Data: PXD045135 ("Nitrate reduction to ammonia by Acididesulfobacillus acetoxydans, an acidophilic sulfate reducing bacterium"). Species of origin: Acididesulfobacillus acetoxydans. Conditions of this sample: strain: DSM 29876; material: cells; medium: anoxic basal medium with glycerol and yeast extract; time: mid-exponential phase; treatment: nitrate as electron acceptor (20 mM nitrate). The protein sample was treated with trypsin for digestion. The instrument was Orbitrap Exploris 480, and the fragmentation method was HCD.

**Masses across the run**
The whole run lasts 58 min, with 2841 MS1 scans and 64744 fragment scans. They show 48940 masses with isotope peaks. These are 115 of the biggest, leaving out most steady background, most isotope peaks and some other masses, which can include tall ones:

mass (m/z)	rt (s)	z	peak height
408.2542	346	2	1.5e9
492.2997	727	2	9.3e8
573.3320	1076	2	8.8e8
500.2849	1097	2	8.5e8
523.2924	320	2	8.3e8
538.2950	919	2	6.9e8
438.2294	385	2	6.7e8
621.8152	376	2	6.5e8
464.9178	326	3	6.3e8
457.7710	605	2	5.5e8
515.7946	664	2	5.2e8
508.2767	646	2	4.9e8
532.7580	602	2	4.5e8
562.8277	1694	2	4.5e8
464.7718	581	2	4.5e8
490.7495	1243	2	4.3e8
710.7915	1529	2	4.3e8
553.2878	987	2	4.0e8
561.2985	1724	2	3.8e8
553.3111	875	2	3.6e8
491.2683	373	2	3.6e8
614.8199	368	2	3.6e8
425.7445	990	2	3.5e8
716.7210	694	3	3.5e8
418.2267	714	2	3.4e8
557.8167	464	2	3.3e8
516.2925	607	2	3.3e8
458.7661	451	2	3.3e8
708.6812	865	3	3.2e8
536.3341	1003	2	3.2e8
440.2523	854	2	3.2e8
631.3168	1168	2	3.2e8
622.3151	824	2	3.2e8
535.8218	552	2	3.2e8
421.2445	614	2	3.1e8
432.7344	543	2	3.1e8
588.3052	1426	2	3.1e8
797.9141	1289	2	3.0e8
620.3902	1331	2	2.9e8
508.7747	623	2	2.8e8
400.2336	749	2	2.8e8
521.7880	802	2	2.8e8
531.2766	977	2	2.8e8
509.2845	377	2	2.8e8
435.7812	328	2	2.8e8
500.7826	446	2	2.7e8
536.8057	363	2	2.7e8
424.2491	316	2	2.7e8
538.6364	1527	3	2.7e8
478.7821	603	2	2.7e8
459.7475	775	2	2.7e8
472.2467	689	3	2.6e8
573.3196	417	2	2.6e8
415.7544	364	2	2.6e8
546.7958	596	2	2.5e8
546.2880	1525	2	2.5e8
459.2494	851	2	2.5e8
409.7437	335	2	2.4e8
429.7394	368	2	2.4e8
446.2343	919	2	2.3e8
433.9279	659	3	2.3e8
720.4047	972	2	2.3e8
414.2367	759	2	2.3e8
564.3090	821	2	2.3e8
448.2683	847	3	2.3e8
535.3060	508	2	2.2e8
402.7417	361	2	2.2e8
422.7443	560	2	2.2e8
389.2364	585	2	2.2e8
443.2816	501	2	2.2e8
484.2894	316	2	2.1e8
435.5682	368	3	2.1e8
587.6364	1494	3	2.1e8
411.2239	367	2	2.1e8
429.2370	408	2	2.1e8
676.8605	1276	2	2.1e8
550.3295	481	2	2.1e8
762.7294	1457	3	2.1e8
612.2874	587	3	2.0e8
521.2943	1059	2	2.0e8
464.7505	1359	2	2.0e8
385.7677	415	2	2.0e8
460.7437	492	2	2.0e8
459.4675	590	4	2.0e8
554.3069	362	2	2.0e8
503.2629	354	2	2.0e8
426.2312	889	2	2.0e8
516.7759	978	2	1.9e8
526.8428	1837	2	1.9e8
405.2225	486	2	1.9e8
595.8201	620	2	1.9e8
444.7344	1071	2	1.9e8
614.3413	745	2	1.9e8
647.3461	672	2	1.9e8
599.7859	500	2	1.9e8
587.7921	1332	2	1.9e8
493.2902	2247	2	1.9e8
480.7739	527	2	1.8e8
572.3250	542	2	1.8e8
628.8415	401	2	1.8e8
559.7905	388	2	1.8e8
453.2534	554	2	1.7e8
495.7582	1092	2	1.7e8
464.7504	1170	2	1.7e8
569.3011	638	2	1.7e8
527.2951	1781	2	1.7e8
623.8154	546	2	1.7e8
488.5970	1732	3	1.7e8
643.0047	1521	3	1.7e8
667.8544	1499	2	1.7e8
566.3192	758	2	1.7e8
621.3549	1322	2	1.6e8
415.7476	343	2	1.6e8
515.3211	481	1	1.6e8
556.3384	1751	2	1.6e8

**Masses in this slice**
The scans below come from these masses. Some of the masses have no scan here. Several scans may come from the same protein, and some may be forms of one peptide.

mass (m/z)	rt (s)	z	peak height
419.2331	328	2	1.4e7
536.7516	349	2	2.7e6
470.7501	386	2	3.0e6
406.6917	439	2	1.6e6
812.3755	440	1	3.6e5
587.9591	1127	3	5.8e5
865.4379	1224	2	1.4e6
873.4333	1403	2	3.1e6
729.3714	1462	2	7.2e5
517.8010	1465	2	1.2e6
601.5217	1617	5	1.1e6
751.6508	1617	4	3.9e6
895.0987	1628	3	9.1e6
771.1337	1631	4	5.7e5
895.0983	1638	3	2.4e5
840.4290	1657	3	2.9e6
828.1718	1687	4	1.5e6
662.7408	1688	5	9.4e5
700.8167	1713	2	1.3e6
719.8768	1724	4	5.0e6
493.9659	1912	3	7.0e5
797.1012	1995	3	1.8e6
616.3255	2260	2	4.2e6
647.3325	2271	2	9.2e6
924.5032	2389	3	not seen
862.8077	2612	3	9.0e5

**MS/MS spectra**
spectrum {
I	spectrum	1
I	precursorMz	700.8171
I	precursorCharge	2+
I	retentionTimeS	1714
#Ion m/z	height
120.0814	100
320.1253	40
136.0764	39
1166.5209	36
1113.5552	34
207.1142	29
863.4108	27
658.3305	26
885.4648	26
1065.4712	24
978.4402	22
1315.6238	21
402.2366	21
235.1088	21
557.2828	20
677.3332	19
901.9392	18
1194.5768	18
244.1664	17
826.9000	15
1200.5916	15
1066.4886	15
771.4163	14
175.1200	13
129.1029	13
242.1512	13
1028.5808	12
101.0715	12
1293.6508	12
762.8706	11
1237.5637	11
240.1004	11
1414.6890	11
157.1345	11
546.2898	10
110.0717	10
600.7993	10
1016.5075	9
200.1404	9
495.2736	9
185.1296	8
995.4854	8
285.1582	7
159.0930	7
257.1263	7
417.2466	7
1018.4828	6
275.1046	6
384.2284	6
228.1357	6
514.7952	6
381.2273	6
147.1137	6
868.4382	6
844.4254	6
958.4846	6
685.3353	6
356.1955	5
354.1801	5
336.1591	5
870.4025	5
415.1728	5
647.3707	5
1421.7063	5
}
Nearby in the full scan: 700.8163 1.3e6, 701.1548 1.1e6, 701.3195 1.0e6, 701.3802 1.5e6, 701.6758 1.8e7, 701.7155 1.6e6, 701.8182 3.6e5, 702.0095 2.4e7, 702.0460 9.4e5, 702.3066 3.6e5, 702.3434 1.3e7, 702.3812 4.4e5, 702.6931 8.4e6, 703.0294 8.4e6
Assignment: YATSDWMELER
Probability correct: 99%
Source protein: Peptide chain release factor 3 (prfC, A0A8S0Y386)
Ion assignments:
136.08,imm(Y)
159.09,imm(W)
175.12,y1+
207.11,a2+
235.11,b2+
336.16,b3+
417.25,y3+
546.29,y4+
677.33,y5+
863.41,y6+
978.44,y7+
1065.47,y8+
1166.52,y9+
1237.56,y10+
Further peaks fit a co-eluting peptide: DGFIQQVDSPMNLYNHPK, charge 3, m/z 701.68; its peaks: y1+ 147.11, y2+ 244.17, b3+ 320.13, y3+ 381.23, y4+ 495.27, y5+ 658.33, y6+ 771.42, y7+ 885.46, y8+ 1016.51, y9+ 1113.56, y10+ 1200.59, y11+ 1315.62, y12+ 1414.69

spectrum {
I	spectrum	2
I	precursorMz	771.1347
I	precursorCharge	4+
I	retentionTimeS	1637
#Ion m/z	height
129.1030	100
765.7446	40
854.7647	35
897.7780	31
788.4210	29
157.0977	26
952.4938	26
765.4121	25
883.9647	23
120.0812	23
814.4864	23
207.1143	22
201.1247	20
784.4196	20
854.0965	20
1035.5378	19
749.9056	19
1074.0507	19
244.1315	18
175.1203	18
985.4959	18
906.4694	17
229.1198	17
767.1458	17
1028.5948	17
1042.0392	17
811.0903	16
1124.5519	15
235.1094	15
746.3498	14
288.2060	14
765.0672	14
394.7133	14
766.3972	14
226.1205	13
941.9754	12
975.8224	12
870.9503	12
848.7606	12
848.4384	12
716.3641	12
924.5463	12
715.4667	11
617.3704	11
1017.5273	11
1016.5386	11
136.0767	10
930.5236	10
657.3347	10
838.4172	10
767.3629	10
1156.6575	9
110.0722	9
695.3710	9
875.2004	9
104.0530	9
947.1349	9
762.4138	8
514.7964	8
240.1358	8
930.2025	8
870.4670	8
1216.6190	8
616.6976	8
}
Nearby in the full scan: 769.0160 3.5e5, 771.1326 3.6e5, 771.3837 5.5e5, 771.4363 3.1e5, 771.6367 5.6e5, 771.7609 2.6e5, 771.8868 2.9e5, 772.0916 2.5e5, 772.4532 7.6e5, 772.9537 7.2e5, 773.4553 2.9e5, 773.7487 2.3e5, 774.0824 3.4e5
Assignment: GVSFMENAVGWHGAAPNAEQGQQGLKELR
Probability correct: 90%
Source protein: 1-deoxy-D-xylulose-5-phosphate synthase (DEACI_0331, A0A8S0WKY8)
Ion assignments:
104.05,imm(M)
110.07,imm(H)
120.08,imm(F)
129.10,a2+
157.10,b2+
175.12,y1+
207.11,int SF-CO
226.12,b3-H2O+
235.11,int SF
240.14,int AAP
244.13,b3+
288.21,y2+
514.80,y9++
716.36,y20+++
784.42,y14++
811.09,y23+++
854.10,y24+++
883.96,y17++
897.78,y25+++
952.49,y18++
975.82,y27+++
1028.59,y9+
1074.05,y20++
1156.66,y10+

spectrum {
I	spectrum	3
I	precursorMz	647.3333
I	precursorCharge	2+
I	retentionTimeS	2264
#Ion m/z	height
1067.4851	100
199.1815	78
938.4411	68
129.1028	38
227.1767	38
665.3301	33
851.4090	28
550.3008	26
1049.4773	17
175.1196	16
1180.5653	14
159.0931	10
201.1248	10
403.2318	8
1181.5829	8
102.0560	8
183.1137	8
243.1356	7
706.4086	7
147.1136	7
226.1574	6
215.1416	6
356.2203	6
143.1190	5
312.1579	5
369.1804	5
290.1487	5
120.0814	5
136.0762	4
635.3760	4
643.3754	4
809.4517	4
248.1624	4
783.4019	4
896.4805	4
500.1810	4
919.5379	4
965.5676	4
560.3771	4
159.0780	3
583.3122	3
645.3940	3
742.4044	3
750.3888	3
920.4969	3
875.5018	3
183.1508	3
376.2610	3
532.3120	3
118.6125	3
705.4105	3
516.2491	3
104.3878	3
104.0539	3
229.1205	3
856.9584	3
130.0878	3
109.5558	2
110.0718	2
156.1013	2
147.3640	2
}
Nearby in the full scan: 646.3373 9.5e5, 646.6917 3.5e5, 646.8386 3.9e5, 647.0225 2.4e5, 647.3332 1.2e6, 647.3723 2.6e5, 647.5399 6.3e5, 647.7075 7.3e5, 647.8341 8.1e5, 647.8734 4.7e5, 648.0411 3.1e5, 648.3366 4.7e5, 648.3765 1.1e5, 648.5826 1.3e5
Assignment: LLESWDFLDR
Probability correct: 99%
Source protein: Uroporphyrinogen decarboxylase (URO-D) (DEACI_2562, A0A8S0X5Z3)
Ion assignments:
102.06,imm(E)
120.08,imm(F)
159.09,imm(W)
175.12,y1+
199.18,a2+
201.12,int LD-CO
215.14,int LE-CO
227.18,b2+
229.12,int LD
243.14,int LE
290.15,y2+
356.22,b3+
403.23,y3+
516.25,int LESW
550.30,y4+
665.33,y5+
851.41,y6+
938.44,y7+
1049.48,y8-H2O+
1067.49,y8+
1180.57,y9+

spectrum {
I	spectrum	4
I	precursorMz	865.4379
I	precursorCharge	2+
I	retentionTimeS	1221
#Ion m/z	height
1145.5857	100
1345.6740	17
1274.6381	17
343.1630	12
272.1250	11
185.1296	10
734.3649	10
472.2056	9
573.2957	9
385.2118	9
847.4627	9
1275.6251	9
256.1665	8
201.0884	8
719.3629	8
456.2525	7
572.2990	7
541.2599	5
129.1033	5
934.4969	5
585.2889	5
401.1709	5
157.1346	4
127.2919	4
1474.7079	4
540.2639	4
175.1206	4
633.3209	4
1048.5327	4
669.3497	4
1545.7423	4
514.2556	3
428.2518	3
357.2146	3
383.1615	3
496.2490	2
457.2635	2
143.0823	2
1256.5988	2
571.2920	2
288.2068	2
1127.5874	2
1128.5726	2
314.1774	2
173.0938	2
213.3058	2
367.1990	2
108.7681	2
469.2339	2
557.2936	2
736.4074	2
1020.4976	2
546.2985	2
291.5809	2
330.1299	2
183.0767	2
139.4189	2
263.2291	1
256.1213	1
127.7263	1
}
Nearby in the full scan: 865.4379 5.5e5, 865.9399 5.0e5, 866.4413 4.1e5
Assignment: IAAEAEPNSLTSEELR
Probability correct: 99%
Source protein: NADP-dependent oxidoreductase domain protein (DEACI_1001, A0A8S0W258)
Ion assignments:
143.08,int AA
157.13,a2+
173.09,int AE-CO
175.12,y1+
183.08,int AE-H2O
185.13,b2+
201.09,int AE
256.17,b3+
272.13,int AAE
288.21,y2+
330.13,int EAE
343.16,int AAEA
357.21,a4+
367.20,b4-H2O+
385.21,b4+
401.17,int AEAE
428.25,a5+
456.25,b5+
546.30,y4+
557.29,a6+
573.30,y10++
585.29,b6+
633.32,y5+
734.36,y6+
847.46,y7+
934.50,y8+
1048.53,y9+
1127.59,y10-H2O+
1128.57,y10-NH3+
1145.59,y10+
1256.60,y11-H2O+
1274.64,y11+
1345.67,y12+
1474.71,y13+
1545.74,y14+

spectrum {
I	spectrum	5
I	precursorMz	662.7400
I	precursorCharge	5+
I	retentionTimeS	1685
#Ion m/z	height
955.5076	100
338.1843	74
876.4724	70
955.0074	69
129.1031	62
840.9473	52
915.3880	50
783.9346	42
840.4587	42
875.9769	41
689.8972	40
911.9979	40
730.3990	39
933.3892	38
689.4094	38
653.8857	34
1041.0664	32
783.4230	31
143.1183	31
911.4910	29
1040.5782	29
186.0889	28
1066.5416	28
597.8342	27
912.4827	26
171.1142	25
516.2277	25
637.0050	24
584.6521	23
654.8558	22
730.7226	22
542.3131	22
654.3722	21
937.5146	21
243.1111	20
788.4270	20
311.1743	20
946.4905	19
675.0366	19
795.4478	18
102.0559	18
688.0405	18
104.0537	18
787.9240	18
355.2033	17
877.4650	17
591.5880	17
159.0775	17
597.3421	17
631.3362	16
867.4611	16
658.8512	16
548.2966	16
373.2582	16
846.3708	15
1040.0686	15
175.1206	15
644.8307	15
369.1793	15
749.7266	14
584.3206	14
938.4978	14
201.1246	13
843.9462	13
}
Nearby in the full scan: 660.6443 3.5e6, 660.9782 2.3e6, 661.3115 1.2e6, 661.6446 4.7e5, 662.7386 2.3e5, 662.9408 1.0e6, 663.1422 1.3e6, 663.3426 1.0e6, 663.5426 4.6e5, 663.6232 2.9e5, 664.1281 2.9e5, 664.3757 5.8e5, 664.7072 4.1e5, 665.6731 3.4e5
Assignment: TPGVDMSTGSLGQGLSAANGMALAGKLDKKDYR
Probability correct: 90%
Source protein: 1-deoxy-D-xylulose-5-phosphate synthase (DEACI_0331, A0A8S0WKY8)
Ion assignments:
104.05,imm(M)
171.11,a2+
175.12,y1+
243.11,int GQG
338.18,y2+
355.20,b4+
369.18,int PGVD
584.32,y16+++
584.65,y16+++ iso1
597.34,y10++
637.01,y18+++
653.89,y11++
689.41,y12++
783.42,y14++
840.46,y15++
846.37,b9+
867.46,y16-NH3++
875.98,y16++
876.47,y16++ iso1
911.49,y17++
912.00,y17++ iso1
915.39,b10-H2O+
933.39,b10+
937.51,y7+
946.49,y18-NH3++
955.01,y18++
955.51,y18++ iso1
1040.07,y20++
1040.58,y20++ iso1

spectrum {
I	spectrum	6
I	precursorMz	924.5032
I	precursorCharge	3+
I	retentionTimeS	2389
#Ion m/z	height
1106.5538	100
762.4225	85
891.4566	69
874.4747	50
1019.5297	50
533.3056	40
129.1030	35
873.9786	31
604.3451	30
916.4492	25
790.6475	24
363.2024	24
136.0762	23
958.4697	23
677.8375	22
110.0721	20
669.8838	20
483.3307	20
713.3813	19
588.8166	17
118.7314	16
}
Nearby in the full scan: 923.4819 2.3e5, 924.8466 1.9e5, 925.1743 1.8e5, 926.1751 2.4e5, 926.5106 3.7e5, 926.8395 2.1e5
Assignment: GKIIAWGLTPTLTAELSQESAAGLTSR
Probability correct: 90%
Source protein: Uroporphyrinogen decarboxylase (URO-D) (DEACI_2562, A0A8S0X5Z3)
Ion assignments:
363.20,y3+
483.33,b5+
533.31,y5+
604.35,y6+
762.42,y8+
891.46,y9+
958.47,y19-NH3++
1019.53,y10+
1106.55,y11+

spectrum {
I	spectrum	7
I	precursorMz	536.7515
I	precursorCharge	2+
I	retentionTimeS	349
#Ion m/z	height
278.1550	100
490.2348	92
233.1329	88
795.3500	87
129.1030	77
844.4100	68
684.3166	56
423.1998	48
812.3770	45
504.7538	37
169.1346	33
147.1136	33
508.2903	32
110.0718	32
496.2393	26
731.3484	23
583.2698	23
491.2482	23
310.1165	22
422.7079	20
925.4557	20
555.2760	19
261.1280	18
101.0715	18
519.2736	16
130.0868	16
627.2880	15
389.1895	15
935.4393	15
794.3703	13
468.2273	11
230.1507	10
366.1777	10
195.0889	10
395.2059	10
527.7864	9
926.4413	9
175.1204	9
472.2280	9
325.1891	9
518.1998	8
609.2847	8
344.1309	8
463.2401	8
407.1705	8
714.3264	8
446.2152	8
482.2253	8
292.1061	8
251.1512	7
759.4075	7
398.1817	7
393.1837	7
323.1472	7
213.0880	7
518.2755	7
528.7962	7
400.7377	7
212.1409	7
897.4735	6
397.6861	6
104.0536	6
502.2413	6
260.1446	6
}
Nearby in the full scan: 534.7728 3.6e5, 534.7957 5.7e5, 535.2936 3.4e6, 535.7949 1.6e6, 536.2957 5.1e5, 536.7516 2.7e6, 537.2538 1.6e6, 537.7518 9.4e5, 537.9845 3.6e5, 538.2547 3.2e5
Assignment: M[Oxidation]LQGHPDMK
Probability correct: 99%
Source protein: 1-deoxy-D-xylulose-5-phosphate synthase (DEACI_0331, A0A8S0WKY8)
Ion assignments:
101.07,imm(Q)
104.05,imm(M)
110.07,imm(H)
129.10,y1-H2O+
130.09,y1-NH3+
147.11,y1+
195.09,int GH
213.09,int PD
233.13,a2+
260.14,y2-H2O+
261.13,b2+
278.16,y2+
323.15,int QGH
325.19,b3-CH4SO+
344.13,int PDM
389.19,b3+
393.18,y3+
397.69,y7-H2O++
398.18,b7++
407.17,int GHPD
446.22,b4+
463.24,y8++
472.23,y4-H2O+
490.23,y4+
504.75,precursor-CH4SO++
519.27,b5-CH4SO+
555.28,a5+
583.27,b5+
609.28,y5-H2O+
627.29,y5+
684.32,y6+
731.35,b7-CH4SO+
794.37,y7-H2O+
795.35,b7+
812.38,y7+
925.46,y8+

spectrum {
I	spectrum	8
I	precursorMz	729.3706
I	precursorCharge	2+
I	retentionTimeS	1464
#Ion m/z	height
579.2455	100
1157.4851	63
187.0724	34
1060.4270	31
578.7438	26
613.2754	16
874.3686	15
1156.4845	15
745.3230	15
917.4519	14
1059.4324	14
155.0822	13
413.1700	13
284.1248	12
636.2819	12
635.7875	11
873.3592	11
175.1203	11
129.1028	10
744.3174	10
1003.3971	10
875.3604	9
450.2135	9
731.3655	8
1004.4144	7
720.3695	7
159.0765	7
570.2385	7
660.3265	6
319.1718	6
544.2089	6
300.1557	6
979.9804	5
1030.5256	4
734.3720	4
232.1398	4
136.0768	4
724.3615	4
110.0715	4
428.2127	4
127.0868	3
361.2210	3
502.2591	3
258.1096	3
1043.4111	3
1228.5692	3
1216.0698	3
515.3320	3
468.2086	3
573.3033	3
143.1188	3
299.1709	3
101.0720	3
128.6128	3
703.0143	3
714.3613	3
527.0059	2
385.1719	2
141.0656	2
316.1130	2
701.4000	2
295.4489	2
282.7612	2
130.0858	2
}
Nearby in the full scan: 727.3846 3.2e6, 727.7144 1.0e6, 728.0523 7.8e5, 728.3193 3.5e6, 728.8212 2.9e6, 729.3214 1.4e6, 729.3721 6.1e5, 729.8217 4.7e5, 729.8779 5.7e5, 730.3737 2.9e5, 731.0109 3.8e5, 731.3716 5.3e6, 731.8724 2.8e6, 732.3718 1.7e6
Assignment: AVQELWASAPTER
Probability correct: 90%
Source protein: NADP-dependent oxidoreductase domain protein (DEACI_1001, A0A8S0W258)
Ion assignments:
101.07,imm(Q)
143.12,a2+
175.12,y1+
299.17,b3+
428.21,b4+
450.21,y8-H2O++
502.26,y4+
573.30,y5+
660.33,y6+
720.37,precursor-H2O++
731.37,y7+
917.45,y8+
1030.53,y9+
Further peaks fit a co-eluting peptide: GELPGEEMYMSGR, charge 2, m/z 728.32; its peaks: b2+ 187.07, y2+ 232.14, b3+ 300.16, y3+ 319.17, y5+ 613.28, y6+ 744.32, y7+ 873.36

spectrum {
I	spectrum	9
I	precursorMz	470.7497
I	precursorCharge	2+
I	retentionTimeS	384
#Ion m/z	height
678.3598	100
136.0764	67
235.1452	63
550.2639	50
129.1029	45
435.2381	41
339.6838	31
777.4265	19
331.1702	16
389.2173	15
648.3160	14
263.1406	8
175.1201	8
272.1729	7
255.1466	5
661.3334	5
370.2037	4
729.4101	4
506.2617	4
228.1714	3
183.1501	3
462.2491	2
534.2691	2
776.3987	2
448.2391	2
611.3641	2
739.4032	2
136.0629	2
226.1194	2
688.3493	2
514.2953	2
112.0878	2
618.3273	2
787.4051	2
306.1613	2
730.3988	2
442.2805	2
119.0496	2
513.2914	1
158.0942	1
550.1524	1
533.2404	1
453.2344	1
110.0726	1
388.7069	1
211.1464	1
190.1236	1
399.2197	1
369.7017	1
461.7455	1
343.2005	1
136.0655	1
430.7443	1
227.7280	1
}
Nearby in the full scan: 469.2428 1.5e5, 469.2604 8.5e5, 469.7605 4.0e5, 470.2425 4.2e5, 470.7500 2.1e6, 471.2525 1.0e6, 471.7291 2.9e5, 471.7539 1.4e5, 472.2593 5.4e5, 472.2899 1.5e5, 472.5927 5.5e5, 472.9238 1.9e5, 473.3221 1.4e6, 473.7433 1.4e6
Assignment: YVKDYPR
Probability correct: 99%
Source protein: ABC transporter (DEACI_0863, A0A8S0WWD9)
Ion assignments:
112.09,imm(R-NH3)
136.08,imm(Y)
158.09,y1-NH3+
175.12,y1+
228.17,int VK
235.15,a2+
255.15,y2-NH3+
263.14,b2+
272.17,y2+
331.17,y5-NH3++
339.68,y5++
343.20,int VKD
389.22,y6++
435.24,y3+
461.75,precursor-H2O++
506.26,b4+
533.24,y4-NH3+
550.26,y4+
661.33,y5-NH3+
678.36,y5+
777.43,y6+

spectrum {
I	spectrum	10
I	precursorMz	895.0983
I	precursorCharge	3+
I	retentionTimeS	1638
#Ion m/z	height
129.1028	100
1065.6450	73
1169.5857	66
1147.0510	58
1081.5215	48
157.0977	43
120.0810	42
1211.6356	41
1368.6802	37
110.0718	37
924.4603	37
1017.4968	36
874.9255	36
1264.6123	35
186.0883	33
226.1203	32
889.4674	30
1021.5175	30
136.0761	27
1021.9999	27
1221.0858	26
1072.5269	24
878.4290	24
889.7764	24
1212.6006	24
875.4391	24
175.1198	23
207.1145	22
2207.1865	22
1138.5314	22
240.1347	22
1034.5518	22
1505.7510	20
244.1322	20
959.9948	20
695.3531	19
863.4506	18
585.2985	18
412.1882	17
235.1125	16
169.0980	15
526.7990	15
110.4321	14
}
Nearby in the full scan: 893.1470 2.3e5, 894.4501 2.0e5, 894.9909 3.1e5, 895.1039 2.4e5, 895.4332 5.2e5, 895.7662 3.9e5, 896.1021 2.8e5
Against scan 2, this peptide measures about 398.24 Da lighter. Recurring here: scan 2's b2+ and b3+. Moved by the same mass, divided by the ion's charge: that scan's y14++ to 585.30 (y11++ here), y20++ to 874.93 (y17++ here).
Assignment: GVSFMENAVGWHGAAPNAEQGQQGLK
Probability correct: 90%
Source protein: 1-deoxy-D-xylulose-5-phosphate synthase (DEACI_0331, A0A8S0WKY8)
Ion assignments:
110.07,imm(H)
120.08,imm(F)
129.10,a2+
157.10,b2+
169.10,int AP
186.09,int NA
226.12,b3-H2O+
240.13,int AAP
244.13,b3+
585.30,y11++
874.93,y17++
924.46,y18++
959.99,y19++
1072.53,y10+
1081.52,y21++
1138.53,y22-NH3++
1147.05,y22++
1169.59,y11+
1368.68,y14+
1505.75,y15+

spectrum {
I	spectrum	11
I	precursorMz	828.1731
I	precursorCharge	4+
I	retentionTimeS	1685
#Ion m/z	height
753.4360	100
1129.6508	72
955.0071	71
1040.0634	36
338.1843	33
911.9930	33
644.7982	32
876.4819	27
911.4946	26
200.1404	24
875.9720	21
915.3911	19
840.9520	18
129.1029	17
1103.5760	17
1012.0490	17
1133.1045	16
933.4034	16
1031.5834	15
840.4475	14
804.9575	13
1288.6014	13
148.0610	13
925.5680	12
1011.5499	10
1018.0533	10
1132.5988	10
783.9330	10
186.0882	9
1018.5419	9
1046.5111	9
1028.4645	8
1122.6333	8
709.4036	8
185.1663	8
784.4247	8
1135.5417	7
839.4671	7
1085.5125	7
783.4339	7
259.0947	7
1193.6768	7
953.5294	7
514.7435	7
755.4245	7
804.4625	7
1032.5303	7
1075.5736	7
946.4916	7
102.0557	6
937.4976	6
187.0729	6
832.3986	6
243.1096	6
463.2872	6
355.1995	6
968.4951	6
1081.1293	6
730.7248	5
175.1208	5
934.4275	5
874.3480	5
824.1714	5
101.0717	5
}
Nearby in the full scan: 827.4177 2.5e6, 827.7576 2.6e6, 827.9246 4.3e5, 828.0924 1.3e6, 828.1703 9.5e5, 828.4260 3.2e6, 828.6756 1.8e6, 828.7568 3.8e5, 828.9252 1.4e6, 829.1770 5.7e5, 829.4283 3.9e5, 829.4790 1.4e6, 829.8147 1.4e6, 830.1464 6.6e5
Same neutral mass as scan 5, at another charge and at about the same time. Shared peaks include scan 5's y1+, y2+, y14++, y15++, y16++, y17++, y18++ and y20++.
Assignment: TPGVDMSTGSLGQGLSAANGMALAGKLDKKDYR
Probability correct: 99%
Source protein: 1-deoxy-D-xylulose-5-phosphate synthase (DEACI_0331, A0A8S0WKY8)
Ion assignments:
101.07,imm(Q)
175.12,y1+
243.11,int GQG
338.18,y2+
355.20,b4+
709.40,y5+
783.43,y14++
783.93,y14++ iso1
840.45,y15++
840.95,y15++ iso1
875.97,y16++
911.49,y17++
911.99,y17++ iso1
915.39,b10-H2O+
933.40,b10+
946.49,y18-NH3++
955.01,y18++
1011.55,y19++
1012.05,y19++ iso1
1028.46,b11-H2O+
1040.06,y20++
1085.51,b12-H2O+
1122.63,y9+
1132.60,y22++
1133.10,y22++ iso1
1193.68,y10+
1288.60,b14+

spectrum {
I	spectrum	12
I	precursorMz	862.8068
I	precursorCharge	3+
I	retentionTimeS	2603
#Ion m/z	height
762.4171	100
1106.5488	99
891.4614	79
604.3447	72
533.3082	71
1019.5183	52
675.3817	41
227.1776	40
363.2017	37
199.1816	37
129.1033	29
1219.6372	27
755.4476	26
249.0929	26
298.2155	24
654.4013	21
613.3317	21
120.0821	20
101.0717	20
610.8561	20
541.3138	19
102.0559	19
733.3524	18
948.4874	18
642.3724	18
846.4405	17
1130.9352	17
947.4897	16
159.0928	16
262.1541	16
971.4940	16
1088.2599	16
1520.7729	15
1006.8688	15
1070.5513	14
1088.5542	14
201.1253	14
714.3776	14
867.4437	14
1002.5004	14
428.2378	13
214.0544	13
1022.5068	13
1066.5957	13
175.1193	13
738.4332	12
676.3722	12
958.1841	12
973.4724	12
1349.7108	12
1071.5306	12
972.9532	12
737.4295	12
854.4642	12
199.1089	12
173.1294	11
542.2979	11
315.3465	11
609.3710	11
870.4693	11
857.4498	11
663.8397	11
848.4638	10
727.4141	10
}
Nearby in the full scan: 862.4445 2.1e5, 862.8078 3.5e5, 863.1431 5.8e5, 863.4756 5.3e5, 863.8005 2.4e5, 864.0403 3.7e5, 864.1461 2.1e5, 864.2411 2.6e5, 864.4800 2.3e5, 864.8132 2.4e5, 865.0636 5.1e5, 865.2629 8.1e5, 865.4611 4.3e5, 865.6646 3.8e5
Compared with scan 6, this peptide measures about 185.09 Da lighter. Shared peaks include that scan's y3+, y5+, y6+, y8+, y9+, y10+ and y11+.
Assignment: IIAWGLTPTLTAELSQESAAGLTSR
Probability correct: 99%
Source protein: Uroporphyrinogen decarboxylase (URO-D) (DEACI_2562, A0A8S0X5Z3)
Ion assignments:
101.07,imm(Q)
102.06,imm(E)
159.09,imm(W)
173.13,int LS-CO
175.12,y1+
199.11,int TP
199.18,a2+
201.13,int LS
227.18,b2+
262.15,y2+
298.22,b3+
363.20,y3+
533.31,y5+
541.31,b5+
604.34,y6+
654.40,b6+
675.38,y7+
755.45,b7+
762.42,y8+
891.46,y9+
1002.50,y10-NH3+
1019.52,y10+
1088.55,y11-H2O+
1106.55,y11+
1219.64,y12+
1520.77,y15+

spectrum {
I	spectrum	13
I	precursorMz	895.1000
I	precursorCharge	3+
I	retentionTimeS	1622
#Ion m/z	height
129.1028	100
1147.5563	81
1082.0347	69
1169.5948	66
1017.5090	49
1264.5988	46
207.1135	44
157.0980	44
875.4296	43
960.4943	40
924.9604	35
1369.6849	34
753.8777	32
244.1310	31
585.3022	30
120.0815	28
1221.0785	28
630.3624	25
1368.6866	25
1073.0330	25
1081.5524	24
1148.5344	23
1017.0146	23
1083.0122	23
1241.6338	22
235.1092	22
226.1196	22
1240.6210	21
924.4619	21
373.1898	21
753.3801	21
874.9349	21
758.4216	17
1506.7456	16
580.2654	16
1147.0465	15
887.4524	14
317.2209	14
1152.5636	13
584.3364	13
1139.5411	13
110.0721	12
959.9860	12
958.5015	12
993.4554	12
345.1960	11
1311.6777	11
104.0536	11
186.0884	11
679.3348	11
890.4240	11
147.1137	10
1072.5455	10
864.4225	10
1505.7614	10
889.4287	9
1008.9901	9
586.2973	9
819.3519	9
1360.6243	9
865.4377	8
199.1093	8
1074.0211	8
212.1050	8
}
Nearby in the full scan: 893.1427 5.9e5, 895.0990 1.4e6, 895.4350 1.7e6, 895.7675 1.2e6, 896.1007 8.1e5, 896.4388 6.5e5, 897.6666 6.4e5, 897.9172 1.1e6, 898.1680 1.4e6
The same precursor as scan 10 and at about the same time. Recurring here: that scan's y11+, y11++, y14+, y15+, y17++, y18++, y19++ and y22++.
Assignment: GVSFMENAVGWHGAAPNAEQGQQGLK
Probability correct: 99%
Source protein: 1-deoxy-D-xylulose-5-phosphate synthase (DEACI_0331, A0A8S0WKY8)
Ion assignments:
104.05,imm(M)
110.07,imm(H)
120.08,imm(F)
129.10,a2+
147.11,y1+
157.10,b2+
186.09,int NA
207.11,int SF-CO
212.11,int PN
226.12,b3-H2O+
235.11,int SF
244.13,b3+
317.22,y3+
373.19,b4-H2O+
585.30,y11++
630.36,y6+
753.38,y15++
753.88,y15++ iso1
758.42,y7+
874.93,y17++
887.45,y8+
889.43,precursor-NH3+++
924.46,y18++
924.96,y18++ iso1
958.50,y9+
959.99,y19++
1017.01,y20++
1017.51,y20++ iso1
1072.55,y10+
1147.05,y22++
1152.56,y11-NH3+
1169.59,y11+
1240.62,y12+
1241.63,y12+ iso1
1311.68,y13+
1368.69,y14+
1369.68,y14+ iso1
1505.76,y15+

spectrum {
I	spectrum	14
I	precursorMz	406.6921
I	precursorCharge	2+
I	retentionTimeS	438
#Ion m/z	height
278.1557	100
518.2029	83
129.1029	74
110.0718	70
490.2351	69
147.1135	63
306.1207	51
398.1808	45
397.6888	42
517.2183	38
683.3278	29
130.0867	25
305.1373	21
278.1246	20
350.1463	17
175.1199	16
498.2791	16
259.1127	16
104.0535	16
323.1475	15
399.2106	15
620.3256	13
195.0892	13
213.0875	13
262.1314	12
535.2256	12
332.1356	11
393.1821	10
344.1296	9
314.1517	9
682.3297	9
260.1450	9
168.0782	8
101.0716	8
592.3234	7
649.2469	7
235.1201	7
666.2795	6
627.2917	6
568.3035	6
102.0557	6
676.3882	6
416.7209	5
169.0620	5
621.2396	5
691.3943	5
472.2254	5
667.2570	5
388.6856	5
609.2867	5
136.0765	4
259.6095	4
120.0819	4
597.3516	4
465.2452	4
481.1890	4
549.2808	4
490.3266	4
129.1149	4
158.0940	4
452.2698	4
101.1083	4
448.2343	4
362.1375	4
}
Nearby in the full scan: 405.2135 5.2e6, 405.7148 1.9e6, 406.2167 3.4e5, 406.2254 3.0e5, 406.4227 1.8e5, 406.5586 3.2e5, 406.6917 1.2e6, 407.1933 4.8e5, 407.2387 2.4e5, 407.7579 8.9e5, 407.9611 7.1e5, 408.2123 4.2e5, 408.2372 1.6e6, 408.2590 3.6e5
Relative to scan 7, this peptide measures about 260.12 Da lighter. The peaks in common include that scan's y1+, y2+, y3+, y4+ and y5+. Moved by the same mass: that scan's b5+ to 323.15 (b3+ here), b7+ to 535.23 (b5+ here).
Assignment: QGHPDMK
Probability correct: 99%
Source protein: 1-deoxy-D-xylulose-5-phosphate synthase (DEACI_0331, A0A8S0WKY8)
Ion assignments:
101.07,a1+
101.11,imm(K)
104.05,imm(M)
110.07,imm(H)
129.10,y1-H2O+
130.09,y1-NH3+
147.11,y1+
158.09,a2+
168.08,b2-H2O+
169.06,b2-NH3+
195.09,int GH
213.09,int PD
235.12,int HP
259.11,b5-H2O++
260.15,y2-H2O+
278.16,y2+
305.14,b3-H2O+
306.12,b3-NH3+
314.15,y5++
323.15,b3+
344.13,int PDM
350.15,int HPD
393.18,y3+
397.69,precursor-H2O++
398.18,precursor-NH3++
472.23,y4-H2O+
481.19,int HPDM
490.24,y4+
517.22,b5-H2O+
518.20,b5-NH3+
535.23,b5+
609.29,y5-H2O+
627.29,y5+
649.25,b6-NH3+

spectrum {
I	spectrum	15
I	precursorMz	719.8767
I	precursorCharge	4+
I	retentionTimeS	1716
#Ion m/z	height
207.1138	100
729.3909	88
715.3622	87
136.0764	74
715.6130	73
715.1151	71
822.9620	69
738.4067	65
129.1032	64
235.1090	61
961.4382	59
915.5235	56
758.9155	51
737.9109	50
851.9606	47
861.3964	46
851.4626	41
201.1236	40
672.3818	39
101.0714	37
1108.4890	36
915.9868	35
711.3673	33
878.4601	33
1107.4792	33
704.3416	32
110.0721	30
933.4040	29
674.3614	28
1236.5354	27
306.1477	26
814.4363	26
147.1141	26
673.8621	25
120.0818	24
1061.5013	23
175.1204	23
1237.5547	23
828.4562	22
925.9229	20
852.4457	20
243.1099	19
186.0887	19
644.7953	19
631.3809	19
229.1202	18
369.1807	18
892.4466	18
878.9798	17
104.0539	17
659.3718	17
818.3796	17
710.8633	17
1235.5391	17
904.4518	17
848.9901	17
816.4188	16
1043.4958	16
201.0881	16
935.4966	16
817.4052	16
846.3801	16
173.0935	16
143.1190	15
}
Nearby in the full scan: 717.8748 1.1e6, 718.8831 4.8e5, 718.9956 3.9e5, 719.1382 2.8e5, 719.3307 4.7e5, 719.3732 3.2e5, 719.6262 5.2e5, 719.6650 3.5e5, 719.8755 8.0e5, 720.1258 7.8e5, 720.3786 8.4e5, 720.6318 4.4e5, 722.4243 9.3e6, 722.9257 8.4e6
Assignment: KTPGVDMSTGSLGQGLSAANGMALAGKLDK via the M+1 peak
Probability correct: 60%
Source protein: 1-deoxy-D-xylulose-5-phosphate synthase (DEACI_0331, A0A8S0WKY8), if the peptide is right
Ion assignments:
101.07,imm(Q)
104.05,imm(M)
129.10,y1-H2O+
147.11,y1+
631.38,y6+
673.86,y14++
674.36,y14++ iso1
758.92,y16++
814.44,y17-NH3++
851.46,y18++
851.96,y18++ iso1
1043.50,b11-H2O+
1061.50,b11+

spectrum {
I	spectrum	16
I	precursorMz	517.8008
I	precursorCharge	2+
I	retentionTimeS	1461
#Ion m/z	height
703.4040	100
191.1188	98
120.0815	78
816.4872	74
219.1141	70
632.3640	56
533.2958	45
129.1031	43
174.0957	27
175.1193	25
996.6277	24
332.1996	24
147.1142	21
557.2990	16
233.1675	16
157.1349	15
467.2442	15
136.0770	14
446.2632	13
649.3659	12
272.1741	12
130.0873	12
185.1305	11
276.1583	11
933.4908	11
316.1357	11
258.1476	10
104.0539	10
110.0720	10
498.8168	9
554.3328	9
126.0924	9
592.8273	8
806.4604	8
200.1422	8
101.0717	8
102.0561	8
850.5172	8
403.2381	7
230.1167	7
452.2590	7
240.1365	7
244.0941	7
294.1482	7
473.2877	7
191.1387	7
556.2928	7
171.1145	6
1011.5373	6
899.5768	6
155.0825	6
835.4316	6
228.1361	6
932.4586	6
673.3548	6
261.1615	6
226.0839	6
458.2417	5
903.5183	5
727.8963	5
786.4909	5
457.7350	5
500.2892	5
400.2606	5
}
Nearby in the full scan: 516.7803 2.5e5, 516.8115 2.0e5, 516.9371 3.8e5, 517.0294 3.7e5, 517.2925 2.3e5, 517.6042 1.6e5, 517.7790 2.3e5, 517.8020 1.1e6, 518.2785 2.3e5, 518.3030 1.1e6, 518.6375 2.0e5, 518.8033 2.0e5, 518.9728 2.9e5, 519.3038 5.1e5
Assignment: AFLAVSGIEK
Probability correct: 99%
Source protein: ABC transporter (DEACI_0863, A0A8S0WWD9)
Ion assignments:
102.06,imm(E)
120.08,imm(F)
129.10,y1-H2O+
130.09,y1-NH3+
147.11,y1+
157.13,int LA-CO
171.11,int AV
185.13,int LA
191.12,a2+
219.11,b2+
233.17,int FL-CO
258.15,y2-H2O+
261.16,int FL
276.16,y2+
332.20,b3+
403.24,b4+
446.26,y4+
533.30,y5+
632.36,y6+
703.40,y7+
816.49,y8+

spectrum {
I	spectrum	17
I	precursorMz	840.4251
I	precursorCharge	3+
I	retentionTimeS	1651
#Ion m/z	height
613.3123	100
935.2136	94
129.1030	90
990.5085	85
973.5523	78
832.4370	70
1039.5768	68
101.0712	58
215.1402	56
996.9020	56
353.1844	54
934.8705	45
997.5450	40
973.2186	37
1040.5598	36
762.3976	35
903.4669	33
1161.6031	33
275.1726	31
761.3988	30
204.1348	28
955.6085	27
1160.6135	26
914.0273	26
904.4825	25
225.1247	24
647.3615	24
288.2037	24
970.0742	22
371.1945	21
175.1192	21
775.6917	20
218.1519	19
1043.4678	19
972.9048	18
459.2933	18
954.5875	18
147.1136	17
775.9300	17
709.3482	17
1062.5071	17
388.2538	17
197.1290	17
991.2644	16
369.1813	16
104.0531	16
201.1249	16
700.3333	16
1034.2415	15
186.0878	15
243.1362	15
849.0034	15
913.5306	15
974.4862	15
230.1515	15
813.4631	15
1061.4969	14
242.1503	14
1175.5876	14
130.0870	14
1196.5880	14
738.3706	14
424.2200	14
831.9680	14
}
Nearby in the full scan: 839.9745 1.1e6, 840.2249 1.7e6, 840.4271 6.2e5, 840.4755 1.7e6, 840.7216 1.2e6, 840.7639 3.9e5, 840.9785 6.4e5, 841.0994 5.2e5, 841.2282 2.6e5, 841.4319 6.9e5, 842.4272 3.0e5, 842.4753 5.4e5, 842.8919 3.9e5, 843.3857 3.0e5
Assignment: KTPGVDMSTGSLGQGLSAANGMALAGK
Probability correct: 99%
Source protein: 1-deoxy-D-xylulose-5-phosphate synthase (DEACI_0331, A0A8S0WKY8)
Ion assignments:
101.07,imm(Q)
104.05,imm(M)
129.10,y1-H2O+
130.09,y1-NH3+
147.11,y1+
204.13,y2+
230.15,b2+
242.15,b5++
275.17,y3+
369.18,int PGVD
388.25,y4+
459.29,y5+
647.36,y7+
700.33,b15-NH3++
761.40,y8+
832.44,y9+
903.47,y10+
990.51,y11+
1061.50,b11+
1062.51,b11+ iso1
1160.61,y13+

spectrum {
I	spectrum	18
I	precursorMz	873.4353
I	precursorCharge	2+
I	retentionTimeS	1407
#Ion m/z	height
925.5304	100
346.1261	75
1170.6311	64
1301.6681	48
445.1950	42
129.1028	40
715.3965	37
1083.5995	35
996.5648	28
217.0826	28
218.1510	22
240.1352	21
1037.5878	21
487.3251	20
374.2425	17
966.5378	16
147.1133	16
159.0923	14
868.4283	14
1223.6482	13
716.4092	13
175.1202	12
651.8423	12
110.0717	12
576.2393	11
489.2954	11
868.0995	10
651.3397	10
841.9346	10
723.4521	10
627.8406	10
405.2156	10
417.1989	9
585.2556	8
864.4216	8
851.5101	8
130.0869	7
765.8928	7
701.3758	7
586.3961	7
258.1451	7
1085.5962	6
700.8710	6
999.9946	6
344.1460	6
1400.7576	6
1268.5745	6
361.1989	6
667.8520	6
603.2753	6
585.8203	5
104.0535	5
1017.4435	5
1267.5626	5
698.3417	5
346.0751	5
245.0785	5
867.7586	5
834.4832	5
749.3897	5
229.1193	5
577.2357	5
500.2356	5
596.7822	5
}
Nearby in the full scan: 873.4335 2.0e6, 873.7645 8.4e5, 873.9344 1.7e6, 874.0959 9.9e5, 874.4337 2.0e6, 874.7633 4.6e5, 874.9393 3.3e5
Assignment: TDEVMSSAPLPEKWR
Probability correct: 99%
Source protein: 1-deoxy-D-xylulose-5-phosphate synthase (DEACI_0331, A0A8S0WKY8)
Ion assignments:
104.05,imm(M)
159.09,imm(W)
175.12,y1+
217.08,b2+
229.12,int EV
245.08,int DE
344.15,int DEV
346.13,b3+
361.20,y2+
417.20,a4+
445.20,b4+
489.30,y3+
576.24,b5+
585.82,y10++
651.34,y11++
651.84,y11++ iso1
700.87,y12++
701.38,y12++ iso1
715.40,y5+
864.42,precursor-H2O++
925.53,y7+
996.56,y8+
1083.60,y9+
1170.63,y10+
1301.67,y11+
Further peaks fit a co-eluting peptide: EKFSEKNESGMQWADQHVIGVAK, charge 3, m/z 873.43; its peaks: y1+ 147.11, y2+ 218.15, b2+ 258.15, y4+ 374.24, b3+ 405.22, y5+ 487.33, y6+ 586.40, y7+ 723.45, b6+ 749.39, y8+ 851.51, y9+ 966.54, b11+ 1267.56

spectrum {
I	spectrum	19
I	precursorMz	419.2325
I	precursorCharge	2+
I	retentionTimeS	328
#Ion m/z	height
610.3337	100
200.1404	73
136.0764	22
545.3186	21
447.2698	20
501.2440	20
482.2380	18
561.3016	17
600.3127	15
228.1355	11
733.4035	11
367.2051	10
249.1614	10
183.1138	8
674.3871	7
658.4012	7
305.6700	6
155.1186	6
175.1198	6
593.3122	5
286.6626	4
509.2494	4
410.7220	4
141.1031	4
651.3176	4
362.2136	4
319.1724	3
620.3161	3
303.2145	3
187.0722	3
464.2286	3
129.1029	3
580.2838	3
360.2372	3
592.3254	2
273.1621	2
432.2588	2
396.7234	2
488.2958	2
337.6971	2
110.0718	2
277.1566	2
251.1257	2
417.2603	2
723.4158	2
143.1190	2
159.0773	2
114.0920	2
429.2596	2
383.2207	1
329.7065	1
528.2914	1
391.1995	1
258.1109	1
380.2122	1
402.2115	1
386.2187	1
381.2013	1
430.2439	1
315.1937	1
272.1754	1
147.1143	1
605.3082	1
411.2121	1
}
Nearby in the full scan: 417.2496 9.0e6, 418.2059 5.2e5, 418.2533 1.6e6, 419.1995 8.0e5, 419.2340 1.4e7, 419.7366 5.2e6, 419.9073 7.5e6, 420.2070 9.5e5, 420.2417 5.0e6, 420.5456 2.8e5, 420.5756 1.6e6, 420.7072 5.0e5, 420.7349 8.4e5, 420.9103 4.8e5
Assignment: NIYSGRK
Probability correct: 99%
Source protein: Uroporphyrinogen decarboxylase (URO-D) (DEACI_2562, A0A8S0X5Z3)
Ion assignments:
129.10,y1-H2O+
136.08,imm(Y)
147.11,y1+
200.14,a2+
228.14,b2+
249.16,int IY-CO
277.16,int IY
303.21,y2+
305.67,y5++
360.24,y3+
362.21,y6++
391.20,b3+
410.72,precursor-NH3++
429.26,y4-H2O+
430.24,y4-NH3+
447.27,y4+
464.23,int YSGR
592.33,y5-H2O+
593.31,y5-NH3+
610.33,y5+
723.42,y6+

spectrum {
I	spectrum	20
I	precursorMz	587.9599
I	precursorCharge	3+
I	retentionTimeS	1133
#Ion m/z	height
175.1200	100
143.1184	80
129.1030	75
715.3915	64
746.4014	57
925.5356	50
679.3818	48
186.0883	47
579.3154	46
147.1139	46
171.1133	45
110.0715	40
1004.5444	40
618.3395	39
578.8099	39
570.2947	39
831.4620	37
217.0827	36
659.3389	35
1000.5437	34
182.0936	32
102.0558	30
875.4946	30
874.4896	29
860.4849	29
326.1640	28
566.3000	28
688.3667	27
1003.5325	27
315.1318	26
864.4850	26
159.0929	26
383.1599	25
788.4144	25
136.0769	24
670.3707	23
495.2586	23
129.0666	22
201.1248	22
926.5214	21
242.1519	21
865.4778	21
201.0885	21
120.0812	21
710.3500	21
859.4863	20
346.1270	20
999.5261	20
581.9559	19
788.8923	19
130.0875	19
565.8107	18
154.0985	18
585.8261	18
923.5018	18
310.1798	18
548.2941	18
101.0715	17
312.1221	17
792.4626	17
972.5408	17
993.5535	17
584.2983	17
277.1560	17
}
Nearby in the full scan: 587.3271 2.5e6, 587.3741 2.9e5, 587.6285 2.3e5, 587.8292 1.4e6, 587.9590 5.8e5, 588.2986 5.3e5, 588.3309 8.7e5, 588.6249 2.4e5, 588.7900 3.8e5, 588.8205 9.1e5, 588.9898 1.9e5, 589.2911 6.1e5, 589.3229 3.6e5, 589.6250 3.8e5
Against scan 18, the neutral mass is about 16.00 Da heavier. Shared peaks include that scan's b2+, b3+, y1+, y5+, y7+ and y10++. Moved by the same mass, divided by the ion's charge: that scan's y11++ to 659.34.
Assignment: TDEVM[Oxidation]SSAPLPEKWR
Probability correct: 99%
Source protein: 1-deoxy-D-xylulose-5-phosphate synthase (DEACI_0331, A0A8S0WKY8)
Ion assignments:
102.06,imm(E)
159.09,imm(W)
175.12,y1+
217.08,b2+
346.13,b3+
581.96,precursor-H2O+++
585.83,y10++
618.34,y4+
659.34,y11++
715.39,y5+
925.54,y7+
Further peaks fit a co-eluting peptide: GGAEIQAQMLR, charge 2, m/z 587.31; its peaks: b3+ 186.09, b4+ 315.13, y6+ 746.40, y7+ 859.49

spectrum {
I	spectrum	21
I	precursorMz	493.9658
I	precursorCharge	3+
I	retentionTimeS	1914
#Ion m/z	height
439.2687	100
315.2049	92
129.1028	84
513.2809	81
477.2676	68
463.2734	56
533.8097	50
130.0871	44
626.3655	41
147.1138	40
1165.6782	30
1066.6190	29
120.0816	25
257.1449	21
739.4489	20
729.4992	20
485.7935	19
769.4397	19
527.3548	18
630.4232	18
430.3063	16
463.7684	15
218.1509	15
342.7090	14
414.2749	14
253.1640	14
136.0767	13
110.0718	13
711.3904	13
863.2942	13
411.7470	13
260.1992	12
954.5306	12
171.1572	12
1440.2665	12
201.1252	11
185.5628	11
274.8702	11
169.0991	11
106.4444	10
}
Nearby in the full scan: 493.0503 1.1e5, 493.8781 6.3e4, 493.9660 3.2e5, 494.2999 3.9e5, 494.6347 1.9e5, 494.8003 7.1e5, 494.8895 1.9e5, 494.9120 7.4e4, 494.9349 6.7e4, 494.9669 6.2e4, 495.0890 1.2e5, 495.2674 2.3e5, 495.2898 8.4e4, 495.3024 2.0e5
Assignment: LRQDILT[Dehydrated]MLVPAK
Probability correct: 90%
Source protein: 1-deoxy-D-xylulose-5-phosphate synthase (DEACI_0331, A0A8S0WKY8)
Ion assignments:
129.10,y1-H2O+
130.09,y1-NH3+
147.11,y1+
169.10,int PA
201.13,y2-NH3+
218.15,y2+
253.16,b2-NH3+
257.14,b4++
315.20,y3+
411.75,b7++
414.27,y4+
477.27,b8++
513.28,b4+
527.35,y5+
533.81,b9++
626.37,b5+
739.45,b6+
1066.62,b9+
1165.68,b10+

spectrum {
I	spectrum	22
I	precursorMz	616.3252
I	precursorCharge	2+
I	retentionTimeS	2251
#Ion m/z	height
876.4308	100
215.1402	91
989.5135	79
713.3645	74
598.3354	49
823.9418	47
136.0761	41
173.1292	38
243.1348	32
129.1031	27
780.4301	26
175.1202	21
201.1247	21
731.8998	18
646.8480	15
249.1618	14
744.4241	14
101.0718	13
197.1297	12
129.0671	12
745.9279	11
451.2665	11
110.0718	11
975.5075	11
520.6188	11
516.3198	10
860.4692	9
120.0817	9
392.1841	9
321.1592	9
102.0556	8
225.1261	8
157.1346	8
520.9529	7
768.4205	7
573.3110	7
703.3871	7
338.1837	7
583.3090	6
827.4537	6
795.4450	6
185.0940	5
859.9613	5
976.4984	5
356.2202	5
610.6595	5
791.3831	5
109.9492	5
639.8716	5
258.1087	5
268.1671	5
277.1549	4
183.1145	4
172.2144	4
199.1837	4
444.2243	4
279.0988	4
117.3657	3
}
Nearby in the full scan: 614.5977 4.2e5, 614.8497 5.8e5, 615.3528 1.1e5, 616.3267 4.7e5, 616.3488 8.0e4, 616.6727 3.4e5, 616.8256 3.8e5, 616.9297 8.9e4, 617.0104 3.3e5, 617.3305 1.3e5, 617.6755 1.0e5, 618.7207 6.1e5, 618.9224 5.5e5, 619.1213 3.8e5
Assignment: EILYDFLYR
Probability correct: 99%
Source protein: Uroporphyrinogen decarboxylase (URO-D) (DEACI_2562, A0A8S0X5Z3)
Ion assignments:
102.06,a1+
120.08,imm(F)
136.08,imm(Y)
175.12,y1+
215.14,a2+
225.13,b2-H2O+
243.13,b2+
249.16,int LY-CO
277.15,int LY
279.10,int YD
321.16,y2-NH3+
338.18,y2+
356.22,b3+
392.18,int LYD
451.27,y3+
598.34,y4+
713.36,y5+
876.43,y6+
989.51,y7+

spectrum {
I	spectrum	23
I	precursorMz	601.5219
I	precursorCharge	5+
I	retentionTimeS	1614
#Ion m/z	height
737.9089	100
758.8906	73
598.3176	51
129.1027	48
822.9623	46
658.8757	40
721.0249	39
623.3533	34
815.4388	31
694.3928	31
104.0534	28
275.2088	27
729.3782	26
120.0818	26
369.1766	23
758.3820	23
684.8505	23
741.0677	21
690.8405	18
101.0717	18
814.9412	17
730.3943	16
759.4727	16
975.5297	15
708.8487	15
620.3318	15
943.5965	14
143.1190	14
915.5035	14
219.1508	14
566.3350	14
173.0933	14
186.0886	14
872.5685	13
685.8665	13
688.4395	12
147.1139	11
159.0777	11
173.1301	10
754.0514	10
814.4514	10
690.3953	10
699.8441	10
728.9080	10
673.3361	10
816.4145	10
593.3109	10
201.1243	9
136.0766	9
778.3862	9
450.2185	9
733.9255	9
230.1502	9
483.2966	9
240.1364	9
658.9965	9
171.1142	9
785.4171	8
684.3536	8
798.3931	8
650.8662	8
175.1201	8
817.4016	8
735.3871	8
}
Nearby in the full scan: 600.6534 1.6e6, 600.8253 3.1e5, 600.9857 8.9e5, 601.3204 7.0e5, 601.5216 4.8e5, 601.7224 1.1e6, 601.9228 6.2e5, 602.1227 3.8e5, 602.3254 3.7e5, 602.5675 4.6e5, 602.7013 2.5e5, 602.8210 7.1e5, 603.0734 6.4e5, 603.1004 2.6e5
Relative to scan 17, the neutral mass is about 484.32 Da heavier. Shared peaks include that scan's b2+ and y1+. Shifted by that mass: that scan's y2+ to 688.44 (y6+ here), y4+ to 872.57 (y8+ here), y5+ to 943.60 (y9+ here).
Assignment: KTPGVDMSTGSLGQGLSAANGMALAGKLDKK
Probability correct: 99%
Source protein: 1-deoxy-D-xylulose-5-phosphate synthase (DEACI_0331, A0A8S0WKY8)
Ion assignments:
101.07,imm(Q)
104.05,imm(M)
129.10,y1-H2O+
143.12,int LG-CO
147.11,y1+
159.08,int TG
171.11,int LG
173.13,int SL-CO
186.09,int GQ
201.12,int SL
230.15,b2+
275.21,y2+
369.18,int PGVD
450.22,b9-H2O++
483.30,b5+
566.34,y11++
598.32,b6+
623.35,y12++
658.88,y13++
688.44,y6+
694.39,y14++
699.84,b15-H2O++
708.85,b15++
728.91,y15-H2O++
737.91,y15++
759.47,y7+
798.39,b8-H2O+
814.45,y17-NH3++
822.96,y17++
872.57,y8+
915.50,y19++
943.60,y9+

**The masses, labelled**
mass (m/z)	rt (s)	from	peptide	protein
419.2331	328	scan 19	NIYSGRK	Uroporphyrinogen decarboxylase (URO-D) (A0A8S0X5Z3)
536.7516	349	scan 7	M[Oxidation]LQGHPDMK	1-deoxy-D-xylulose-5-phosphate synthase (A0A8S0WKY8)
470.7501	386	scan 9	YVKDYPR	ABC transporter (A0A8S0WWD9)
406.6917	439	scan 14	QGHPDMK	1-deoxy-D-xylulose-5-phosphate synthase (A0A8S0WKY8)
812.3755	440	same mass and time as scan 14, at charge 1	QGHPDMK	1-deoxy-D-xylulose-5-phosphate synthase (A0A8S0WKY8)
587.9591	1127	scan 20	TDEVM[Oxidation]SSAPLPEKWR	1-deoxy-D-xylulose-5-phosphate synthase (A0A8S0WKY8)
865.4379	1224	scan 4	IAAEAEPNSLTSEELR	NADP-dependent oxidoreductase domain protein (A0A8S0W258)
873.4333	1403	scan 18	TDEVMSSAPLPEKWR	1-deoxy-D-xylulose-5-phosphate synthase (A0A8S0WKY8)
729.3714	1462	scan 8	AVQELWASAPTER	NADP-dependent oxidoreductase domain protein (A0A8S0W258)
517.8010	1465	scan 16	AFLAVSGIEK	ABC transporter (A0A8S0WWD9)
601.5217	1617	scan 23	KTPGVDMSTGSLGQGLSAANGMALAGKLDKK	1-deoxy-D-xylulose-5-phosphate synthase (A0A8S0WKY8)
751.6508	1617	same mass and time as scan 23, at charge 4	KTPGVDMSTGSLGQGLSAANGMALAGKLDKK	1-deoxy-D-xylulose-5-phosphate synthase (A0A8S0WKY8)
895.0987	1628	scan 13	GVSFMENAVGWHGAAPNAEQGQQGLK	1-deoxy-D-xylulose-5-phosphate synthase (A0A8S0WKY8)
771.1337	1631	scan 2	GVSFMENAVGWHGAAPNAEQGQQGLKELR	1-deoxy-D-xylulose-5-phosphate synthase (A0A8S0WKY8)
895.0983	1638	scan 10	GVSFMENAVGWHGAAPNAEQGQQGLK	1-deoxy-D-xylulose-5-phosphate synthase (A0A8S0WKY8)
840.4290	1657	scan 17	KTPGVDMSTGSLGQGLSAANGMALAGK	1-deoxy-D-xylulose-5-phosphate synthase (A0A8S0WKY8)
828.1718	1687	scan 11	TPGVDMSTGSLGQGLSAANGMALAGKLDKKDYR	1-deoxy-D-xylulose-5-phosphate synthase (A0A8S0WKY8)
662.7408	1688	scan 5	TPGVDMSTGSLGQGLSAANGMALAGKLDKKDYR	1-deoxy-D-xylulose-5-phosphate synthase (A0A8S0WKY8)
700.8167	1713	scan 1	YATSDWMELER	prfC
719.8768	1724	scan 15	KTPGVDMSTGSLGQGLSAANGMALAGKLDK via the M+1 peak (uncertain)	1-deoxy-D-xylulose-5-phosphate synthase (A0A8S0WKY8), if the peptide is right
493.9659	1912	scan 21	LRQDILT[Dehydrated]MLVPAK	1-deoxy-D-xylulose-5-phosphate synthase (A0A8S0WKY8)
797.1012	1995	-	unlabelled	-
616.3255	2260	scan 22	EILYDFLYR	Uroporphyrinogen decarboxylase (URO-D) (A0A8S0X5Z3)
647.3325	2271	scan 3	LLESWDFLDR	Uroporphyrinogen decarboxylase (URO-D) (A0A8S0X5Z3)
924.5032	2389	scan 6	GKIIAWGLTPTLTAELSQESAAGLTSR	Uroporphyrinogen decarboxylase (URO-D) (A0A8S0X5Z3)
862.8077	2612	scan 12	IIAWGLTPTLTAELSQESAAGLTSR	Uroporphyrinogen decarboxylase (URO-D) (A0A8S0X5Z3)

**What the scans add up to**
- Scans 2, 5, 7, 10, 11, 13, 14, 17, 18, 20, 21 and 23: 9 peptides of 1-deoxy-D-xylulose-5-phosphate synthase (DEACI_0331, A0A8S0WKY8). These scans cover residues 15-27, 99-141, 186-200 and 243-271 of its 278 residues. Scan 15 may belong here too.
- Scans 3, 6, 12, 19 and 22: 5 peptides of Uroporphyrinogen decarboxylase (URO-D) (DEACI_2562, A0A8S0X5Z3). These scans cover residues 147-155, 256-292 and 339-345 of its 347 residues.
- Scans 4 and 8: 2 peptides of NADP-dependent oxidoreductase domain protein (DEACI_1001, A0A8S0W258). These scans cover residues 219-231 and 266-281 of its 380 residues.
- Scans 9 and 16: 2 peptides of ABC transporter (DEACI_0863, A0A8S0WWD9). These scans cover residues 94-100 and 127-136 of its 741 residues.